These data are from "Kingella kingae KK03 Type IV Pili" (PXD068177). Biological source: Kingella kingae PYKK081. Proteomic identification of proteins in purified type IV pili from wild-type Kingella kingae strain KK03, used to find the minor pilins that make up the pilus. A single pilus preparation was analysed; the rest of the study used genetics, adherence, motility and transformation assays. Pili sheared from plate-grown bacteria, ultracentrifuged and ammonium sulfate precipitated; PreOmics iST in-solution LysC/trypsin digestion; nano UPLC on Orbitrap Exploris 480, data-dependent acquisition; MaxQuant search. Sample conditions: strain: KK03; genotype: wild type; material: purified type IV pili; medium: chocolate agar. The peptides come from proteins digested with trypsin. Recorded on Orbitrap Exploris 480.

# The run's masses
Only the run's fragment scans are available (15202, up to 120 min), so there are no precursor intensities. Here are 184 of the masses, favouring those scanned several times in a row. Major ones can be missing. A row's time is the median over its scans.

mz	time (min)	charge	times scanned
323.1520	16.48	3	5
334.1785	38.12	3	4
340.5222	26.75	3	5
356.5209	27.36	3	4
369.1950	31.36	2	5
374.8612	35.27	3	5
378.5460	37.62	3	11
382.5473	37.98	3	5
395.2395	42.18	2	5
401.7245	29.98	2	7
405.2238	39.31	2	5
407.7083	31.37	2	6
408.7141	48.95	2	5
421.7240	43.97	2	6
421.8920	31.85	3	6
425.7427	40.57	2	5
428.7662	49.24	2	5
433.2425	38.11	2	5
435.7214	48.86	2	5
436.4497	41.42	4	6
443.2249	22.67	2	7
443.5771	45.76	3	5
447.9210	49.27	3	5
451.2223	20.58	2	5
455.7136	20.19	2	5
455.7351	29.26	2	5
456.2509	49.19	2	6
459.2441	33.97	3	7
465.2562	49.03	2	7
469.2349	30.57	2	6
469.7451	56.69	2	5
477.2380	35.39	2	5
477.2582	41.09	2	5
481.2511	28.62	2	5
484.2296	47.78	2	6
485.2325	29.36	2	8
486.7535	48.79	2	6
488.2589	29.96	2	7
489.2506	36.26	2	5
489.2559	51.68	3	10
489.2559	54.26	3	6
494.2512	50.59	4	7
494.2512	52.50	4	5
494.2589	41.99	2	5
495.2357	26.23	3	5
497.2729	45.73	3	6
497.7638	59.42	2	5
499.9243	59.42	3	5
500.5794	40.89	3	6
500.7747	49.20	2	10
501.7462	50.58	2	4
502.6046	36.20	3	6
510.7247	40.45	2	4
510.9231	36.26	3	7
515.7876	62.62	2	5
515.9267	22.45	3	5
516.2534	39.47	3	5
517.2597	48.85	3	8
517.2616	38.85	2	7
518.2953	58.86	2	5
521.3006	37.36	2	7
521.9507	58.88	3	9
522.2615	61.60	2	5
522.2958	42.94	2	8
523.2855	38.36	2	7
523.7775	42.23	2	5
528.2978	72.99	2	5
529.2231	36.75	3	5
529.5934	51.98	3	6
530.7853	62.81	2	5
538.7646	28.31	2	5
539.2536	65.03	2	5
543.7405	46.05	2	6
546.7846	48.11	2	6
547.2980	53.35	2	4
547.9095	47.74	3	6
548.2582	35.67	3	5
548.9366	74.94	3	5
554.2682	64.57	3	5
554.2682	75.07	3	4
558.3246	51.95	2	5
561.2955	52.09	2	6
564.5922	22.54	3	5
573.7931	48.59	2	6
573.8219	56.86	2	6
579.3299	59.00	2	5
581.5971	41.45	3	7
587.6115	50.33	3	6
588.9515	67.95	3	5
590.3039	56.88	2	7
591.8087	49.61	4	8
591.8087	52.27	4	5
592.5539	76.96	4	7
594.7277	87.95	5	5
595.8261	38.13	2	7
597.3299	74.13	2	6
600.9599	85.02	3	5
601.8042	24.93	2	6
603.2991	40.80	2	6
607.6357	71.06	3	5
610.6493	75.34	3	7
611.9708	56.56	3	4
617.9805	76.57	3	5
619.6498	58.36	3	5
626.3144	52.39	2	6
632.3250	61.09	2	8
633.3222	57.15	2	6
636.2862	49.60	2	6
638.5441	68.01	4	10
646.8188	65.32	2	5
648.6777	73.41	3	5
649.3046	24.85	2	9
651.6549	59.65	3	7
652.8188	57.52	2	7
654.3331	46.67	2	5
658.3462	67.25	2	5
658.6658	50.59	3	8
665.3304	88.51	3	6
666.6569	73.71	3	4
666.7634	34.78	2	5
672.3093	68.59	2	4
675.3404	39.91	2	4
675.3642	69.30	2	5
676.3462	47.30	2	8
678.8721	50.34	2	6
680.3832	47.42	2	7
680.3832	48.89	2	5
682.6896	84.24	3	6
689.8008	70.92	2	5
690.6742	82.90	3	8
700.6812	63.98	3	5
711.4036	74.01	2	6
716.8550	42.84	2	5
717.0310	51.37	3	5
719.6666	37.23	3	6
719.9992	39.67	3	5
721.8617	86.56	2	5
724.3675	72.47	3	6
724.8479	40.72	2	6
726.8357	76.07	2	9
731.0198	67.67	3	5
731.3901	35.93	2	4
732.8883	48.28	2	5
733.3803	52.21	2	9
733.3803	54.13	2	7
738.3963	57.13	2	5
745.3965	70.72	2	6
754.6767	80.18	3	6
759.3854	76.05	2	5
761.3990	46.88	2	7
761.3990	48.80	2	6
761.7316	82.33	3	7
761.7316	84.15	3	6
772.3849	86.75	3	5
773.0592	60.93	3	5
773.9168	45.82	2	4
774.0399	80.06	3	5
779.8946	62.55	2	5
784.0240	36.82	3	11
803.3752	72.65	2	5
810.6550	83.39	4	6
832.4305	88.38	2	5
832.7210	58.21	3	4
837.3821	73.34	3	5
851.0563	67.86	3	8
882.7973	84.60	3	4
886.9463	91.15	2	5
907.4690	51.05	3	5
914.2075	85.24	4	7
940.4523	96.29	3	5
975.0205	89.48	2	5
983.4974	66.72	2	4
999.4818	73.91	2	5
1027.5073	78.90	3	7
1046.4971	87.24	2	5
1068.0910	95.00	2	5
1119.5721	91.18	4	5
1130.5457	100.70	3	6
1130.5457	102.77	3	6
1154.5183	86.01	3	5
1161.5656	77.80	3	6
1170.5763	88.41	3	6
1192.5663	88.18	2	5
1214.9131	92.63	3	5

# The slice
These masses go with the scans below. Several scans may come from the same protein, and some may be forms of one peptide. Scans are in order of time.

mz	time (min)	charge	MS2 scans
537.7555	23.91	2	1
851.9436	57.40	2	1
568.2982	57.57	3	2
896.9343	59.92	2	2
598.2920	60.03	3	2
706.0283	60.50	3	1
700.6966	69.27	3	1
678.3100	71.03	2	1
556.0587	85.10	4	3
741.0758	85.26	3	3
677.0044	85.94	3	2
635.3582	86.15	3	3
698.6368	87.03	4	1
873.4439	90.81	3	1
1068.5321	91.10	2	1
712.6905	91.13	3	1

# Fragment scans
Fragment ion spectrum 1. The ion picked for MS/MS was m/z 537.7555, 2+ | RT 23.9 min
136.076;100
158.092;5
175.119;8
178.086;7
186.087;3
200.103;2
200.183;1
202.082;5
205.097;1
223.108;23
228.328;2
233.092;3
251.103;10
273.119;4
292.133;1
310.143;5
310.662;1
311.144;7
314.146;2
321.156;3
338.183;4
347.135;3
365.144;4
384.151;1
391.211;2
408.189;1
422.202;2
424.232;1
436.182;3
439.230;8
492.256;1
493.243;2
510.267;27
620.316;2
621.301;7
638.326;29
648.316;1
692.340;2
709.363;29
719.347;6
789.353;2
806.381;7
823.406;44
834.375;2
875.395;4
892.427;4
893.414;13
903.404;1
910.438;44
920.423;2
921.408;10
Labelled peaks: 136.076 is imm(Y), 158.092 is y1-NH3, 175.119 is y1, 186.087 is internal-NA, 200.103 is internal-AQ, 202.082 is internal-SN, 223.108 is a2, 233.092 is b2-H2O, 251.103 is b2, 273.119 is internal-SNA, 310.662 is y5-H2O(2+), 314.146 is internal-NAQ, 321.156 is y2-NH3, 338.183 is y2, 347.135 is b3-H2O, 365.144 is b3, 408.189 is a4, 422.202 is y3-NH3, 436.182 is b4, 439.230 is y3, 492.256 is y4-H2O, 493.243 is y4-NH3, 510.267 is y4, 620.316 is y5-H2O, 621.301 is y5-NH3, 638.326 is y5, 692.340 is y6-NH3, 709.363 is y6, 806.381 is y7-NH3, 823.406 is y7, 892.427 is y8-H2O, 893.414 is y8-NH3, 910.438 is y8
Possible identities:
  YSNAQATYR as its M+1 isotope, 99%

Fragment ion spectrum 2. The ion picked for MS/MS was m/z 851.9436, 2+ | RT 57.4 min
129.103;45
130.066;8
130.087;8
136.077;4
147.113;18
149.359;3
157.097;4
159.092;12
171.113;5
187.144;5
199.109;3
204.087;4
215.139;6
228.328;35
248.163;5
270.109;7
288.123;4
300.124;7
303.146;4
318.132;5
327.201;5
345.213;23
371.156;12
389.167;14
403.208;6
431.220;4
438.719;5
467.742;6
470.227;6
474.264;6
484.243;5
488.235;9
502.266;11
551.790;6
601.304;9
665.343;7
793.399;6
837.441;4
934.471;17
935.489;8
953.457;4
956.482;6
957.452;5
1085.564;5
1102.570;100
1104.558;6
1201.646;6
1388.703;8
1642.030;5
Labelled peaks: 129.103 is y1-H2O, 130.087 is y1-NH3, 136.077 is imm(Y), 147.113 is y1, 171.113 is internal-AV, 187.144 is a2, 215.139 is b2, 318.132 is internal-TDT, 389.167 is internal-TDTA, 403.208 is internal-PAPH, 431.220 is b4, 467.742 is y8(2+), 484.243 is b5-H2O, 502.266 is b10(2+), 551.790 is b11(2+), 601.304 is y5, 665.343 is internal-PAPHVY, 837.441 is y7, 934.471 is y8, 1102.570 is b11, 1201.646 is y11
Possible identities:
  ITDTAVPAPHVYGAYK, 99%

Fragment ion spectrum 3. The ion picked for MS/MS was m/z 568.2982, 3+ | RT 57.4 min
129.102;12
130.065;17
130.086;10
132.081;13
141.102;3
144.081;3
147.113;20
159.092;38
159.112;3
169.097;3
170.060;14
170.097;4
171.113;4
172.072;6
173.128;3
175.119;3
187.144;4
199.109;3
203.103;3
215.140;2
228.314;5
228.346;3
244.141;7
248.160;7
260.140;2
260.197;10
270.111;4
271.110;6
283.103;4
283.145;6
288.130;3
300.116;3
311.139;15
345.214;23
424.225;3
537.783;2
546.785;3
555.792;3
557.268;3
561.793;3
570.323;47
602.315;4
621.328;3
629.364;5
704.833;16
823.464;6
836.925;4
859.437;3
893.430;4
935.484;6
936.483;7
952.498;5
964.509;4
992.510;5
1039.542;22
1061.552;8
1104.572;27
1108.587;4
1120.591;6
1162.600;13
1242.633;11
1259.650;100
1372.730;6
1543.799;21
Labelled peaks: 129.102 is y1-H2O, 130.086 is y1-NH3, 147.113 is y1, 187.144 is a2, 215.140 is b2
Possible identities:
  ITDTAVPAPHVYGAYK, 45%
  YENKHLSRADTQIK, 5%
More than one peptide fits the precursor and some of the fragments.

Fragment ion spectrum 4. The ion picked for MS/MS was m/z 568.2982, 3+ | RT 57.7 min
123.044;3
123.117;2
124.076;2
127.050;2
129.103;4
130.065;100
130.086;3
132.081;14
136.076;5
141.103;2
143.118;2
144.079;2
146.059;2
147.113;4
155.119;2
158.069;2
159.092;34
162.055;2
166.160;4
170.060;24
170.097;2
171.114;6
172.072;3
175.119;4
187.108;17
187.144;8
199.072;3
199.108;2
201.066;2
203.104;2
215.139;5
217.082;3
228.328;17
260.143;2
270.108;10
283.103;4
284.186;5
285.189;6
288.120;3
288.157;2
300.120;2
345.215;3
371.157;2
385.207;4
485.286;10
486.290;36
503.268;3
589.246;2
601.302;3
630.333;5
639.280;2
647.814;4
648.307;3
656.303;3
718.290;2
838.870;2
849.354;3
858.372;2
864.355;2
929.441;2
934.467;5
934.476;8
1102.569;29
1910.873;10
Same neutral mass as scan 2, in a different charge state and at about the same time. The peaks in common include that scan's b2, b11, y1, y5 and y8.
Labelled peaks: 129.103 is y1-H2O, 130.086 is y1-NH3, 136.076 is imm(Y), 147.113 is y1, 187.144 is a2, 215.139 is b2, 503.268 is y9(2+), 601.302 is y5, 934.476 is y8, 1102.569 is b11
Possible identities:
  ITDTAVPAPHVYGAYK, 90%

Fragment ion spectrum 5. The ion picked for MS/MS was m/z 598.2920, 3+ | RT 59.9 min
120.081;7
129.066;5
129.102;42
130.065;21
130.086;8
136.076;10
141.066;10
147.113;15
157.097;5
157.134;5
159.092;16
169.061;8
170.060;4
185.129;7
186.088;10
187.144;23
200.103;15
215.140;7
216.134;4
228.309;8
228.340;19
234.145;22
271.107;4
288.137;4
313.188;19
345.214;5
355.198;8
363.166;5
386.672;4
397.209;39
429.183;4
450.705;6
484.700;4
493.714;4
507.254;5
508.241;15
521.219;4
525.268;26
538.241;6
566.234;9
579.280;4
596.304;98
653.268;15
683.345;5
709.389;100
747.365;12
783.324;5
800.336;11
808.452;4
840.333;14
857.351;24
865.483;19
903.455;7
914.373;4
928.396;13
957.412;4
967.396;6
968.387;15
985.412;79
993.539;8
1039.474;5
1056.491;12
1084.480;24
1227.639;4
Labelled peaks: 120.081 is imm(F), 129.066 is internal-GA, 129.102 is y1-H2O, 130.086 is y1-NH3, 136.076 is imm(Y), 147.113 is y1, 157.097 is internal-GV, 157.134 is internal-IA-CO, 169.061 is b2-NH3, 185.129 is internal-IA, 186.088 is b2, 200.103 is internal-AQ, 216.134 is y2-H2O, 234.145 is y2, 313.188 is internal-IAQ, 355.198 is y6(2+), 363.166 is internal-AQY, 397.209 is y3, 429.183 is b8(2+), 484.700 is b10-NH3(2+), 507.254 is y4-H2O, 508.241 is y4-NH3, 525.268 is y4, 538.241 is a5, 566.234 is b5, 579.280 is y5-NH3, 596.304 is y5, 653.268 is b6, 709.389 is y6, 800.336 is b7, 808.452 is y7, 840.333 is b8-NH3, 857.351 is b8, 865.483 is y8, 928.396 is b9, 967.396 is b10-H2O, 968.387 is b10-NH3, 985.412 is b10, 993.539 is y10, 1056.491 is a11, 1084.480 is b11, 1227.639 is y12
Possible identities:
  ANDQHSFGAGVIAQYSK, 99%

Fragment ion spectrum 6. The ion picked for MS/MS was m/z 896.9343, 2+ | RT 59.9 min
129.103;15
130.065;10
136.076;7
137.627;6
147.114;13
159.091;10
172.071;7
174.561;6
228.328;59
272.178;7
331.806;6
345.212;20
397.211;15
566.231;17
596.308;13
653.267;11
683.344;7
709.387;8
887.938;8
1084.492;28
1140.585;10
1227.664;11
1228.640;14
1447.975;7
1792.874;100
Same neutral mass as scan 5, in a different charge state and at about the same time. The peaks in common include scan 5's b5, b6, b11, y1, y3, y5, y6 and y12.
Labelled peaks: 129.103 is y1-H2O, 136.076 is imm(Y), 147.114 is y1, 397.211 is y3, 566.231 is b5, 596.308 is y5, 653.267 is b6, 709.387 is y6, 887.938 is precursor-H2O(2+), 1084.492 is b11, 1227.664 is y12, 1792.874 is precursor
Possible identities:
  ANDQHSFGAGVIAQYSK, 90%

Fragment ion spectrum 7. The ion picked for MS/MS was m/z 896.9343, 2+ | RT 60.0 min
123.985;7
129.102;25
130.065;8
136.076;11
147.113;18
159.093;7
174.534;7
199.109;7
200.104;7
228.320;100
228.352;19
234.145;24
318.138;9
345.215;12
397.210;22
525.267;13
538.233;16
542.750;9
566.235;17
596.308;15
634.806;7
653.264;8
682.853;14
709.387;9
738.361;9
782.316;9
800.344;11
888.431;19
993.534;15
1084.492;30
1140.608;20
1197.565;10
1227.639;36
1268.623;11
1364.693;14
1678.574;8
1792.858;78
Same precursor as scan 6 and at about the same time. The peaks in common include that scan's b5, b6, b11, y1, y3, y5, y6 and y12.
Labelled peaks: 129.102 is y1-H2O, 136.076 is imm(Y), 147.113 is y1, 200.104 is internal-AQ, 234.145 is y2, 397.210 is y3, 525.267 is y4, 542.750 is b11(2+), 566.235 is b5, 596.308 is y5, 634.806 is b13(2+), 653.264 is b6, 682.853 is y13(2+), 709.387 is y6, 738.361 is y14-NH3(2+), 782.316 is b7-H2O, 800.344 is b7, 888.431 is precursor-NH3(2+), 993.534 is y10, 1084.492 is b11, 1140.608 is y11, 1197.565 is b12, 1227.639 is y12, 1268.623 is b13, 1364.693 is y13, 1792.858 is precursor
Possible identities:
  ANDQHSFGAGVIAQYSK, 99%

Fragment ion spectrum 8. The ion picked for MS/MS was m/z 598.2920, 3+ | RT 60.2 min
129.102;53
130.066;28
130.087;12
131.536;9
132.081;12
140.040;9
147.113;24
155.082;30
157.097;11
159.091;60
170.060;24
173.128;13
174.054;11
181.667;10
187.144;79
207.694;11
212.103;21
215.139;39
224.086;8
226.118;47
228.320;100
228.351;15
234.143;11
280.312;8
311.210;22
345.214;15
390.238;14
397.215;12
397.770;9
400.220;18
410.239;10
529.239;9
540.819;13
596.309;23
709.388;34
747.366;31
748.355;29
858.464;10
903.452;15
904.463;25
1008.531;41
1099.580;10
The same precursor as scan 5 and at about the same time. Recurring here: scan 5's y1, y2, y3, y5 and y6.
Labelled peaks: 129.102 is y1-H2O, 130.087 is y1-NH3, 147.113 is y1, 234.143 is y2, 397.215 is y3, 596.309 is y5, 709.388 is y6
Possible identities:
  ANDQHSFGAGVIAQYSK, 90%

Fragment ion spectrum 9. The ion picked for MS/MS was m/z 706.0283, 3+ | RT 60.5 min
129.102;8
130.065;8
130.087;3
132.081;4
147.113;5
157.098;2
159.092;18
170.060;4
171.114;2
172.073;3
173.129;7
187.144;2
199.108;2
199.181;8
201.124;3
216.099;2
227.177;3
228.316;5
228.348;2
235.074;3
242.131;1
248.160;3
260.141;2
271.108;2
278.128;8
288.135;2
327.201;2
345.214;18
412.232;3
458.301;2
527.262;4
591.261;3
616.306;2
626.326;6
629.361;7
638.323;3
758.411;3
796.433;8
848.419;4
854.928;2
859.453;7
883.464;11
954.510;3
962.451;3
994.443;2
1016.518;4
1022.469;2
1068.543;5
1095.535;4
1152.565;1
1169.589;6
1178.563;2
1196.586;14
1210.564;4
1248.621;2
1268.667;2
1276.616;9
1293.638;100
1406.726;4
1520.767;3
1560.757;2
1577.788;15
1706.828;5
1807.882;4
Labelled peaks: 129.102 is y1-H2O, 130.087 is y1-NH3, 147.113 is y1, 199.181 is a2, 201.124 is y2-NH3, 227.177 is b2, 412.232 is y4, 527.262 is y5, 626.326 is y6, 796.433 is y8, 848.419 is b9, 883.464 is y9, 954.510 is y10, 1068.543 is y11, 1152.565 is y12-NH3, 1169.589 is y12, 1268.667 is y13
Possible identities:
  LISM[Oxidation]ATSGAVTNASGLVDGHAK, 99%

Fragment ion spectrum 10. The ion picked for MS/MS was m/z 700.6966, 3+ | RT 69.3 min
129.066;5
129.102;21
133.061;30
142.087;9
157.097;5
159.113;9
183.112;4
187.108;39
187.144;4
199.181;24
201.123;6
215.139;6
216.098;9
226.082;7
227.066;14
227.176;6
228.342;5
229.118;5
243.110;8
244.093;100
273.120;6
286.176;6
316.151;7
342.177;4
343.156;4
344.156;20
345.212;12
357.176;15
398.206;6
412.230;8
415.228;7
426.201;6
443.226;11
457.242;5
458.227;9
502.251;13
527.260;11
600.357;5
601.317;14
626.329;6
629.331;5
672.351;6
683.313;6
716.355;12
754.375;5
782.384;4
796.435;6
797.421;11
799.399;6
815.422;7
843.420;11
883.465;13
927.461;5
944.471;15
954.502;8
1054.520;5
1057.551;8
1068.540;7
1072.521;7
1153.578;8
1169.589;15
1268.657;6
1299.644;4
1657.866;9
Against scan 9, the neutral mass is about 16.00 Da lighter. Shared peaks include that scan's y5, y6, y8, y9, y10, y11, y12 and y13.
Labelled peaks: 129.102 is y1-H2O, 199.181 is a2, 201.123 is y2-NH3, 227.176 is b2, 412.230 is y4, 527.260 is y5, 626.329 is y6, 796.435 is y8, 883.465 is y9, 954.502 is y10, 1068.540 is y11, 1169.589 is y12, 1268.657 is y13
Possible identities:
  LISMATSGAVTNASGLVDGHAK, 90%

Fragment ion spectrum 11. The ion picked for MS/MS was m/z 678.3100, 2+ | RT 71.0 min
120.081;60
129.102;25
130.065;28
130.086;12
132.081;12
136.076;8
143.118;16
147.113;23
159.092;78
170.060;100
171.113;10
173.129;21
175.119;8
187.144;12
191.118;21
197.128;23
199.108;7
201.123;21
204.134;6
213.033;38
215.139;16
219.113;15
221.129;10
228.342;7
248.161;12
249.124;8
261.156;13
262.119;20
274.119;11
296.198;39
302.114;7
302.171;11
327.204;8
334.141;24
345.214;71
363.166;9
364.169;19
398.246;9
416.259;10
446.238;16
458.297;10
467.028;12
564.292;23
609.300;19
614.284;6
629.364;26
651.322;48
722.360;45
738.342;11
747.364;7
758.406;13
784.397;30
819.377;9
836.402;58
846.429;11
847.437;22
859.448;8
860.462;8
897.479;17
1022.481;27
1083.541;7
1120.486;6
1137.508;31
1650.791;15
Labelled peaks: 120.081 is imm(F), 159.092 is imm(W), 175.119 is y1, 191.118 is a2, 219.113 is b2, 334.141 is b3, 363.166 is internal-SGAF, 564.292 is y5, 651.322 is y6, 722.360 is y7, 819.377 is y8-NH3, 836.402 is y8, 1022.481 is y9, 1120.486 is y10-NH3, 1137.508 is y10
Possible identities:
  FADWNASGAFNR, 99%

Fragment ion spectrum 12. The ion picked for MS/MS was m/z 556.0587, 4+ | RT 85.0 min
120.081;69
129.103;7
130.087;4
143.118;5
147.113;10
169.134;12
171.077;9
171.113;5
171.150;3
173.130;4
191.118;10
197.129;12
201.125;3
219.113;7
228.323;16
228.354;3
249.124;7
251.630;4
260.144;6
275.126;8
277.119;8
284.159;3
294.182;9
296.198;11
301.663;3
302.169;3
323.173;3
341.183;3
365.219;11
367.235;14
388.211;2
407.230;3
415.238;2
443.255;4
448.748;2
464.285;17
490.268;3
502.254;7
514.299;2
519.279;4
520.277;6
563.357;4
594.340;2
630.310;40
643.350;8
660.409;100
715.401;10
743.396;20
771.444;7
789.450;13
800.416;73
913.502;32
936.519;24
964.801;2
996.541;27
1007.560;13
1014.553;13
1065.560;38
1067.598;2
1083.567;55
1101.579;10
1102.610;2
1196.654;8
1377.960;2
Labelled peaks: 120.081 is imm(F), 129.103 is y1-H2O, 130.087 is y1-NH3, 143.118 is internal-LG-CO, 147.113 is y1, 169.134 is internal-PV-CO, 171.113 is internal-LG, 173.130 is internal-SI-CO, 191.118 is internal-AF-CO, 197.129 is internal-PV, 201.125 is internal-SI, 219.113 is internal-AF, 249.124 is internal-FE-CO, 251.630 is b4(2+), 275.126 is b2, 277.119 is internal-FE, 284.159 is internal-LTS-H2O, 294.182 is y2, 296.198 is internal-PVV, 302.169 is internal-LTS, 365.219 is y3, 367.235 is internal-PVVA, 388.211 is b3, 448.748 is b8-NH3(2+), 464.285 is y4, 502.254 is b4, 514.299 is internal-PVVAF, 563.357 is y5, 630.310 is b5, 643.350 is b12(2+), 660.409 is y6, 715.401 is a6, 743.396 is b6, 771.444 is y7-H2O, 789.450 is y7, 800.416 is b7, 913.502 is b8, 936.519 is y8, 996.541 is b9-H2O, 1007.560 is y9, 1014.553 is b9, 1083.567 is b10-H2O, 1101.579 is b10, 1196.654 is b11-H2O
Possible identities:
  HHLNQLGLTSIAFEPVVAFK, 99%

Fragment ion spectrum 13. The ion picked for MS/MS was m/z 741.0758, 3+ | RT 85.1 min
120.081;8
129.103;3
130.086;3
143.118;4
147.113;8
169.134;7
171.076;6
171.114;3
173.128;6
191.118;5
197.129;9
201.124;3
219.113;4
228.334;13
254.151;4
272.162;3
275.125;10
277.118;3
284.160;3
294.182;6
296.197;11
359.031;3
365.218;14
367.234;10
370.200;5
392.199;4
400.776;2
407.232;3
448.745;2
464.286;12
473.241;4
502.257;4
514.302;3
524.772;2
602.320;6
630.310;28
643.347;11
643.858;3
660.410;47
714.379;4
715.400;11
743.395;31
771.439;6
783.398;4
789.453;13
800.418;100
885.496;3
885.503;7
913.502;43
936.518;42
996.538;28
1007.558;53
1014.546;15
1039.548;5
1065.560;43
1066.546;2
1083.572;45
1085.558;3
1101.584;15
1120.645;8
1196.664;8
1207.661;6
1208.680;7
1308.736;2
Same neutral mass as scan 12, at another charge and at about the same time. The peaks in common include scan 12's y1, y2, y3, y4, y6, y7, y8 and y9.
Labelled peaks: 120.081 is imm(F), 129.103 is y1-H2O, 130.086 is y1-NH3, 143.118 is internal-LG-CO, 147.113 is y1, 169.134 is internal-PV-CO, 171.114 is internal-LG, 173.128 is internal-SI-CO, 191.118 is internal-AF-CO, 197.129 is internal-PV, 201.124 is internal-SI, 219.113 is internal-AF, 254.151 is internal-GLT-H2O, 272.162 is internal-GLT, 275.125 is b2, 277.118 is internal-FE, 294.182 is y2, 296.197 is internal-PVV, 365.218 is y3, 367.234 is internal-PVVA, 370.200 is b3-H2O, 392.199 is b7-NH3(2+), 448.745 is b8-NH3(2+), 464.286 is y4, 473.241 is internal-FEPV, 502.257 is b4, 514.302 is internal-PVVAF, 602.320 is a5, 630.310 is b5, 643.347 is b12(2+), 660.410 is y6, 715.400 is a6, 743.395 is b6, 771.439 is y7-H2O, 783.398 is b7-NH3, 789.453 is y7, 800.418 is b7, 885.503 is a8, 913.502 is b8, 936.518 is y8, 996.538 is b9-H2O, 1007.558 is y9, 1014.546 is b9, 1083.572 is b10-H2O, 1101.584 is b10, 1120.645 is y10, 1196.664 is b11-H2O, 1207.661 is y11, 1308.736 is y12
Possible identities:
  HHLNQLGLTSIAFEPVVAFK, 99%

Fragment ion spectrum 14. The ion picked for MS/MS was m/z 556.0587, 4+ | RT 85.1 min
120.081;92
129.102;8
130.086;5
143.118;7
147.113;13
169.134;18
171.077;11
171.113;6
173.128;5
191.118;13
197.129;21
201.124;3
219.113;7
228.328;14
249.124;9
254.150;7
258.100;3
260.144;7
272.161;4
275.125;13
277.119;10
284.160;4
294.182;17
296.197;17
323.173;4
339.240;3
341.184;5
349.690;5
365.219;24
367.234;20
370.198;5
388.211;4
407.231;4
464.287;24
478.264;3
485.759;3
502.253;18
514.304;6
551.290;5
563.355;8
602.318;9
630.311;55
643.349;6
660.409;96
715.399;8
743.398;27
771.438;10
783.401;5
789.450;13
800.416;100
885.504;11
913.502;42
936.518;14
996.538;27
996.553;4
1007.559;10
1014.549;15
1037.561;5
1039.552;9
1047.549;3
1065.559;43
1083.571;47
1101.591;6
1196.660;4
The same precursor as scan 12 and at about the same time. Shared peaks include that scan's y2, y3, y4, y5, y6, y7, y8 and y9.
Labelled peaks: 120.081 is imm(F), 129.102 is y1-H2O, 130.086 is y1-NH3, 143.118 is internal-LG-CO, 147.113 is y1, 169.134 is internal-PV-CO, 171.113 is internal-LG, 173.128 is internal-SI-CO, 191.118 is internal-AF-CO, 197.129 is internal-PV, 201.124 is internal-SI, 219.113 is internal-AF, 249.124 is internal-FE-CO, 254.150 is internal-GLT-H2O, 272.161 is internal-GLT, 275.125 is b2, 277.119 is internal-FE, 294.182 is y2, 296.197 is internal-PVV, 365.219 is y3, 367.234 is internal-PVVA, 370.198 is b3-H2O, 388.211 is b3, 464.287 is y4, 478.264 is b13(3+), 502.253 is b4, 514.304 is internal-PVVAF, 551.290 is b10(2+), 563.355 is y5, 602.318 is a5, 630.311 is b5, 643.349 is b12(2+), 660.409 is y6, 715.399 is a6, 743.398 is b6, 771.438 is y7-H2O, 789.450 is y7, 800.416 is b7, 885.504 is a8, 913.502 is b8, 936.518 is y8, 996.538 is b9-H2O, 1007.559 is y9, 1014.549 is b9, 1083.571 is b10-H2O, 1101.591 is b10, 1196.660 is b11-H2O
Possible identities:
  HHLNQLGLTSIAFEPVVAFK, 99%

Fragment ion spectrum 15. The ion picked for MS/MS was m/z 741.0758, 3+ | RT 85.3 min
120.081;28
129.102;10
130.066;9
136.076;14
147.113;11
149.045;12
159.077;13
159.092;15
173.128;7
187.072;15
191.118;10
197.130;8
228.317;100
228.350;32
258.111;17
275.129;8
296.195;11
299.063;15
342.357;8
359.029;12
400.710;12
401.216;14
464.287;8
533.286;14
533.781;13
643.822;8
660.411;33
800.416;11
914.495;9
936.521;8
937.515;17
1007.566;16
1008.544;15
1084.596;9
The same precursor as scan 13 and at about the same time. Recurring here: scan 13's b2, b7, y1, y4, y6, y8 and y9.
Labelled peaks: 120.081 is imm(F), 129.102 is y1-H2O, 147.113 is y1, 275.129 is b2, 296.195 is internal-PVV, 400.710 is b7(2+), 464.287 is y4, 660.411 is y6, 800.416 is b7, 936.521 is y8, 1007.566 is y9
Possible identities:
  HHLNQLGLTSIAFEPVVAFK, 90%

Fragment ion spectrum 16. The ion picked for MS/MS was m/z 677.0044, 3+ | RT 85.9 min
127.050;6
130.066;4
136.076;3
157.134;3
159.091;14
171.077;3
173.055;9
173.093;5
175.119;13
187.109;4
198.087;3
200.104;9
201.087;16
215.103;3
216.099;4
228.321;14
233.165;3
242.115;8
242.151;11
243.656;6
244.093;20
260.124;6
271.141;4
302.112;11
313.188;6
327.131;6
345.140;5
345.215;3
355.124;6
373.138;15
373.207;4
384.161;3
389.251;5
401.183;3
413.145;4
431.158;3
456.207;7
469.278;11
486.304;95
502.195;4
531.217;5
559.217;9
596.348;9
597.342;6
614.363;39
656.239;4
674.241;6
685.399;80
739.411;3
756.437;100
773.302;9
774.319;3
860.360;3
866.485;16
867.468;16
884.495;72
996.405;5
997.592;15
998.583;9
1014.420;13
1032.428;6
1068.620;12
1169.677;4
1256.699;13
Labelled peaks: 159.091 is imm(W), 173.055 is b2, 173.093 is internal-TA, 175.119 is y1, 187.109 is internal-VS, 200.104 is internal-QA, 201.087 is internal-AE, 215.103 is internal-DV, 216.099 is a3, 242.115 is internal-STA-H2O, 242.151 is internal-LQ, 243.656 is y4(2+), 244.093 is b3, 260.124 is internal-STA, 271.141 is internal-QAA, 302.112 is internal-WD, 313.188 is internal-ALQ, 345.140 is a4, 355.124 is b4-H2O, 373.138 is b4, 373.207 is internal-STAL, 389.251 is y3, 401.183 is internal-WDV, 413.145 is internal-EWD-H2O, 431.158 is internal-EWD, 469.278 is y4-NH3, 486.304 is y4, 502.195 is internal-DAEW, 531.217 is a5, 559.217 is b5, 596.348 is y5-H2O, 597.342 is y5-NH3, 614.363 is y5, 656.239 is b6-H2O, 674.241 is b6, 685.399 is y6, 739.411 is y7-NH3, 756.437 is y7, 773.302 is b7, 866.485 is y8-H2O, 867.468 is y8-NH3, 884.495 is y8, 1014.420 is b10-H2O, 1032.428 is b10, 1068.620 is y10, 1169.677 is y11, 1256.699 is y12
Possible identities:
  GDAEWDVSTALQAAQPTIR, 99%

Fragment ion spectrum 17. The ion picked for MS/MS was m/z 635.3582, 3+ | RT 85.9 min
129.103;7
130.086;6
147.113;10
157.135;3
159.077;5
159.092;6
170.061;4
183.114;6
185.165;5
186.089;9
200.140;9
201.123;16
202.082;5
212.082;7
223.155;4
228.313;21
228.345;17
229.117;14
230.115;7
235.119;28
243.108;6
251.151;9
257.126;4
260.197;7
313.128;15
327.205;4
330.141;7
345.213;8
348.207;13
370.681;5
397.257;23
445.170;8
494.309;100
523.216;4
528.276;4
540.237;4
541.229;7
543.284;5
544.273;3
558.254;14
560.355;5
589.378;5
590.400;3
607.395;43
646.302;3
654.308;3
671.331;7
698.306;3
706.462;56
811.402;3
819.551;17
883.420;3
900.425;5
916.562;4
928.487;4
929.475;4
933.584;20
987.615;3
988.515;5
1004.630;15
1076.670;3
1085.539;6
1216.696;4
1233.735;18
Labelled peaks: 129.103 is y1-H2O, 130.086 is y1-NH3, 147.113 is y1, 159.077 is internal-SA, 186.089 is internal-AN, 201.123 is a2, 202.082 is internal-SN, 223.155 is internal-HI-CO, 229.117 is b2, 230.115 is internal-SAA, 235.119 is internal-PH, 243.108 is internal-NQ, 251.151 is internal-HI, 257.126 is internal-AAN, 260.197 is y2, 327.205 is internal-NLV, 330.141 is internal-SNQ, 348.207 is internal-LPH, 397.257 is y3, 445.170 is internal-DSNQ, 494.309 is y4, 540.237 is b5-H2O, 541.229 is b5-NH3, 558.254 is b5, 607.395 is y5, 654.308 is b6-NH3, 671.331 is b6, 706.462 is y6, 811.402 is b8-H2O, 819.551 is y7, 883.420 is b9-NH3, 916.562 is y8-NH3, 933.584 is y8, 1004.630 is y9, 1216.696 is y12-NH3, 1233.735 is y12
Possible identities:
  LDSNQISAAANLVLPHIK, 99%

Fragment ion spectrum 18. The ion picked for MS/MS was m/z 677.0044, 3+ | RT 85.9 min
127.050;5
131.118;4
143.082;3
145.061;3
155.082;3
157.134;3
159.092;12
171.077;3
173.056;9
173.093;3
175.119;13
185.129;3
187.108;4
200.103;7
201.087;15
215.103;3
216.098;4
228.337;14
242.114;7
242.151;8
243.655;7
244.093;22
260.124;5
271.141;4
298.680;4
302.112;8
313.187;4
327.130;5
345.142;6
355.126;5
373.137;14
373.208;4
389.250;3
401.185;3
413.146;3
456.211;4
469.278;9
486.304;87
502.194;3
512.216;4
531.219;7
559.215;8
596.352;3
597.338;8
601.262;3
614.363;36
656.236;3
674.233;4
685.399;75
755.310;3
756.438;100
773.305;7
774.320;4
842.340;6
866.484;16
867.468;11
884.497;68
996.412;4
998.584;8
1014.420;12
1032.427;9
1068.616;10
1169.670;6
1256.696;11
The same precursor as scan 16 and at about the same time. Shared peaks include that scan's y4(2+), y5, y6, y7, y8, y10, y11 and y12.
Labelled peaks: 143.082 is internal-AA, 145.061 is a2, 155.082 is internal-TA-H2O, 157.134 is internal-AL-CO, 159.092 is imm(W), 173.056 is b2, 173.093 is internal-TA, 175.119 is y1, 185.129 is internal-AL, 187.108 is internal-VS, 200.103 is internal-QA, 201.087 is internal-AE, 215.103 is internal-DV, 216.098 is a3, 242.114 is internal-STA-H2O, 242.151 is internal-LQ, 243.655 is y4(2+), 244.093 is b3, 260.124 is internal-STA, 271.141 is internal-QAA, 298.680 is y5-H2O(2+), 302.112 is internal-WD, 313.187 is internal-ALQ, 345.142 is a4, 355.126 is b4-H2O, 373.137 is b4, 373.208 is internal-STAL, 389.250 is y3, 401.185 is internal-WDV, 469.278 is y4-NH3, 486.304 is y4, 502.194 is internal-DAEW, 531.219 is a5, 559.215 is b5, 596.352 is y5-H2O, 597.338 is y5-NH3, 614.363 is y5, 656.236 is b6-H2O, 685.399 is y6, 756.438 is y7, 773.305 is b7, 866.484 is y8-H2O, 867.468 is y8-NH3, 884.497 is y8, 1014.420 is b10-H2O, 1032.427 is b10, 1068.616 is y10, 1169.670 is y11, 1256.696 is y12
Possible identities:
  GDAEWDVSTALQAAQPTIR, 99%

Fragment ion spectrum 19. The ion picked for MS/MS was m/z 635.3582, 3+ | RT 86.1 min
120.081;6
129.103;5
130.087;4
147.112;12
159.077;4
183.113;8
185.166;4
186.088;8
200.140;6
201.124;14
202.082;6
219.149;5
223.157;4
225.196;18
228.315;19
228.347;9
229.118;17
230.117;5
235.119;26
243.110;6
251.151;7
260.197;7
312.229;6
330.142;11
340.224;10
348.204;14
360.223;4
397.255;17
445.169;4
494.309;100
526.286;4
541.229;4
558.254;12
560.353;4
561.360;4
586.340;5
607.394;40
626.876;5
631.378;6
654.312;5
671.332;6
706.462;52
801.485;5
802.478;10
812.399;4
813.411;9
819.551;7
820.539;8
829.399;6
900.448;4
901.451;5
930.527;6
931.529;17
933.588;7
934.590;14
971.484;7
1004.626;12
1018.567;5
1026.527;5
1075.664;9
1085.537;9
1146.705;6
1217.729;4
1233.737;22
Same precursor as scan 17 and at about the same time. Recurring here: scan 17's y3, y4, y5, y6, y7, y8, y9 and y12.
Labelled peaks: 129.103 is y1-H2O, 130.087 is y1-NH3, 147.112 is y1, 159.077 is internal-SA, 186.088 is internal-AN, 201.124 is a2, 202.082 is internal-SN, 223.157 is internal-HI-CO, 229.118 is b2, 235.119 is internal-PH, 243.110 is internal-NQ, 251.151 is internal-HI, 260.197 is y2, 330.142 is internal-SNQ, 348.204 is internal-LPH, 397.255 is y3, 445.169 is internal-DSNQ, 494.309 is y4, 541.229 is b5-NH3, 558.254 is b5, 607.394 is y5, 654.312 is b6-NH3, 671.332 is b6, 706.462 is y6, 819.551 is y7, 829.399 is b8, 900.448 is b9, 933.588 is y8, 971.484 is b10, 1004.626 is y9, 1075.664 is y10, 1085.537 is b11, 1146.705 is y11, 1233.737 is y12
Possible identities:
  LDSNQISAAANLVLPHIK, 99%

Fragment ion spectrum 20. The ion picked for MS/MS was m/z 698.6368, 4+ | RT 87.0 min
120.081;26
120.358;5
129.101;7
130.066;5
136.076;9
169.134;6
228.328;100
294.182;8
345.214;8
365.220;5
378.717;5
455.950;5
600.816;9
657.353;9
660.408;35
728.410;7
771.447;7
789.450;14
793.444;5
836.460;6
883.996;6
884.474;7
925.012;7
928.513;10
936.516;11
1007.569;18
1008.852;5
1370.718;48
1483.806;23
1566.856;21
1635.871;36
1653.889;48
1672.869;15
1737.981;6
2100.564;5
Compared with scan 12, the neutral mass is about 570.31 Da heavier. Recurring here: scan 12's y2, y3, y6, y7, y8 and y9. Shifted by that mass, divided by the ion's charge: that scan's b7 to 1370.718 (b12 here), b8 to 1483.806 (b13 here), b12(2+) to 928.513 (b17(2+) here).
Labelled peaks: 120.081 is imm(F), 129.101 is y1-H2O, 294.182 is y2, 365.220 is y3, 600.816 is b10(2+), 657.353 is b11(2+), 660.408 is y6, 771.447 is y7-H2O, 789.450 is y7, 836.460 is b15(2+), 883.996 is b16-H2O(2+), 884.474 is b16-NH3(2+), 928.513 is b17(2+), 936.516 is y8, 1007.569 is y9, 1370.718 is b12, 1483.806 is b13, 1566.856 is b14-H2O, 1653.889 is b15-H2O
Possible identities:
  DSVLRHHLNQLGLTSIAFEPVVAFK, 90%

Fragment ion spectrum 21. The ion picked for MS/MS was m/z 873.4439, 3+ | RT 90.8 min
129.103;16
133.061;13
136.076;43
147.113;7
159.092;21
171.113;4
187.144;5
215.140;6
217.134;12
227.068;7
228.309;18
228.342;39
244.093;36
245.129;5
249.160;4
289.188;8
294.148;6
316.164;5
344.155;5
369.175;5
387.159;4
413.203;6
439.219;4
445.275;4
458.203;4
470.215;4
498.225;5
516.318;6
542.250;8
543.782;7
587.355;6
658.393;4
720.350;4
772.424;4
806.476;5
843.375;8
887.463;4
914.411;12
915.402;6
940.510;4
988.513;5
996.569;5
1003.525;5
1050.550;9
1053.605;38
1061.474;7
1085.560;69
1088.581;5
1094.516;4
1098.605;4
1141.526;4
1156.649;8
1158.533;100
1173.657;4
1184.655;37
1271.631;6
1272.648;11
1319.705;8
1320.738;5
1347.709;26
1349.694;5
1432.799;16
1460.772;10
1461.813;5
Labelled peaks: 129.103 is y1-H2O, 136.076 is imm(Y), 147.113 is y1, 316.164 is internal-PFA, 439.219 is y3, 843.375 is y7, 914.411 is y8, 1053.605 is b10, 1061.474 is y9, 1156.649 is a11, 1158.533 is y10, 1184.655 is b11, 1271.631 is y11, 1347.709 is b12
Possible identities:
  LNDRITLGLGMYIPFASSTEYEK, 90%

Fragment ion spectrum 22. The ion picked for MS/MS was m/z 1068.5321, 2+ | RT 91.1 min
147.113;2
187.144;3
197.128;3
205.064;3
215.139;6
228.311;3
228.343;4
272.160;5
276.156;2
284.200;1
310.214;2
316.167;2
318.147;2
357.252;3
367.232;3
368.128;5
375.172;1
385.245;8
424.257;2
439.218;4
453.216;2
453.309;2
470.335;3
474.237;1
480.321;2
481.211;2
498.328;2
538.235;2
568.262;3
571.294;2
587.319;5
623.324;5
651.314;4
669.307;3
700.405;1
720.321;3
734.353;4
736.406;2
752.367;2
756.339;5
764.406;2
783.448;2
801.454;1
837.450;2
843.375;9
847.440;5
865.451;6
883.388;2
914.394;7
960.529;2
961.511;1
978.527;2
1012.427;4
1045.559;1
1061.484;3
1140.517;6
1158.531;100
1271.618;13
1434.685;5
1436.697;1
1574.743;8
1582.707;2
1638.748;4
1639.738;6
Relative to scan 21, the neutral mass is about 482.26 Da lighter. Shared peaks include that scan's y1, y3, y7, y9, y10 and y11. Shifted by that mass: that scan's b12 to 865.451 (b8 here).
Labelled peaks: 147.113 is y1, 187.144 is a2, 197.128 is b2-H2O, 205.064 is internal-GM[Oxidation], 215.139 is b2, 272.160 is internal-TLG, 276.156 is y2, 310.214 is b3-H2O, 316.167 is internal-PFA, 318.147 is internal-LGM[Oxidation], 357.252 is a4, 367.232 is b4-H2O, 368.128 is internal-GM[Oxidation]Y, 375.172 is internal-GLGM[Oxidation], 385.245 is b4, 439.218 is y3, 470.335 is a5, 480.321 is b5-H2O, 481.211 is internal-LGM[Oxidation]Y, 498.328 is b5, 568.262 is y4, 669.307 is y5, 756.339 is y6, 801.454 is b8-CH4SO, 837.450 is a8, 843.375 is y7, 847.440 is b8-H2O, 865.451 is b8, 960.529 is b9-H2O, 978.527 is b9, 1061.484 is y9, 1140.517 is y10-H2O, 1158.531 is y10, 1271.618 is y11, 1434.685 is y12, 1574.743 is y14-CH4SO, 1638.748 is y14, 1639.738 is y14 13C
Possible identities:
  ITLGLGM[Oxidation]YIPFASSTEYEK, 99%

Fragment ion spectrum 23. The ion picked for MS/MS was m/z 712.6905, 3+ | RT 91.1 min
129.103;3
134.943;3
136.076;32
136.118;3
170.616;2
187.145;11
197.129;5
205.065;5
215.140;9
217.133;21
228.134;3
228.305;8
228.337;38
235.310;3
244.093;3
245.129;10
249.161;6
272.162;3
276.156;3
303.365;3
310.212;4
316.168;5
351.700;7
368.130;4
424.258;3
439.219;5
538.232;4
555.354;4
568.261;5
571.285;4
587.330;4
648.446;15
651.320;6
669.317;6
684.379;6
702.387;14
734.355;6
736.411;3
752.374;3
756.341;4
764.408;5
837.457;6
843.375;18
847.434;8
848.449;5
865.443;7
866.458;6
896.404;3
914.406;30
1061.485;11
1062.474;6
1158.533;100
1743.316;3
The same neutral mass as scan 22, in a different charge state and at about the same time. Shared peaks include scan 22's y2, y3, y4, y5, y6, y7, y9 and y10.
Labelled peaks: 129.103 is y1-H2O, 136.076 is imm(Y), 187.145 is a2, 197.129 is b2-H2O, 205.065 is internal-GM[Oxidation], 215.140 is b2, 217.133 is internal-PF-CO, 228.134 is internal-GLG, 245.129 is internal-PF, 272.162 is internal-TLG, 276.156 is y2, 310.212 is b3-H2O, 316.168 is internal-PFA, 368.130 is internal-GM[Oxidation]Y, 439.219 is y3, 555.354 is b6, 568.261 is y4, 669.317 is y5, 684.379 is b7-H2O, 702.387 is b7, 756.341 is y6, 837.457 is a8, 843.375 is y7, 847.434 is b8-H2O, 865.443 is b8, 896.404 is y8-H2O, 914.406 is y8, 1061.485 is y9, 1158.533 is y10
Possible identities:
  ITLGLGM[Oxidation]YIPFASSTEYEK, 99%

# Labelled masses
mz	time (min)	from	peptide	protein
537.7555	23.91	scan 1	YSNAQATYR as its M+1 isotope	Outer membrane protein NMB0088 (A0AAX2J1U1)
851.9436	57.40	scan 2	ITDTAVPAPHVYGAYK	Outer membrane protein NMB0088 (A0AAX2J1U1)
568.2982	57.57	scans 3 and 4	ITDTAVPAPHVYGAYK	Outer membrane protein NMB0088 (A0AAX2J1U1)
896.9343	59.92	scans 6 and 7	ANDQHSFGAGVIAQYSK	Outer membrane protein NMB0088 (A0AAX2J1U1)
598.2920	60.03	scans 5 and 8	ANDQHSFGAGVIAQYSK	Outer membrane protein NMB0088 (A0AAX2J1U1)
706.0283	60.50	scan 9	LISM[Oxidation]ATSGAVTNASGLVDGHAK	Outer membrane protein NMB0088 (A0AAX2J1U1)
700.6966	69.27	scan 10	LISMATSGAVTNASGLVDGHAK	Outer membrane protein NMB0088 (A0AAX2J1U1)
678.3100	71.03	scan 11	FADWNASGAFNR	Outer membrane protein NMB0088 (A0AAX2J1U1)
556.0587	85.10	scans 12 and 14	HHLNQLGLTSIAFEPVVAFK	Outer membrane protein NMB0088 (A0AAX2J1U1)
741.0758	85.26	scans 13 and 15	HHLNQLGLTSIAFEPVVAFK	Outer membrane protein NMB0088 (A0AAX2J1U1)
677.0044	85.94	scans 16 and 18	GDAEWDVSTALQAAQPTIR	Outer membrane protein NMB0088 (A0AAX2J1U1)
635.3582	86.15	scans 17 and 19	LDSNQISAAANLVLPHIK	Outer membrane protein NMB0088 (A0AAX2J1U1)
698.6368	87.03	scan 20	DSVLRHHLNQLGLTSIAFEPVVAFK	Outer membrane protein NMB0088 (A0AAX2J1U1)
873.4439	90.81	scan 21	LNDRITLGLGMYIPFASSTEYEK	Outer membrane protein NMB0088 (A0AAX2J1U1)
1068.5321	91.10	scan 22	ITLGLGM[Oxidation]YIPFASSTEYEK	Outer membrane protein NMB0088 (A0AAX2J1U1)
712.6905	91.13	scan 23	ITLGLGM[Oxidation]YIPFASSTEYEK	Outer membrane protein NMB0088 (A0AAX2J1U1)

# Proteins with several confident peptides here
- Scans 1, 2, 4, 5, 6, 7, 8, 9, 10, 11, 12, 13, 14, 15, 16, 17, 18, 19, 20, 21, 22 and 23: 11 peptides of Outer membrane protein NMB0088 (NCTC10529_00074, A0AAX2J1U1). These scans cover residues 63-89, 102-182, 188-221 and 259-277 of its 467 residues. Scan 3 may belong here too.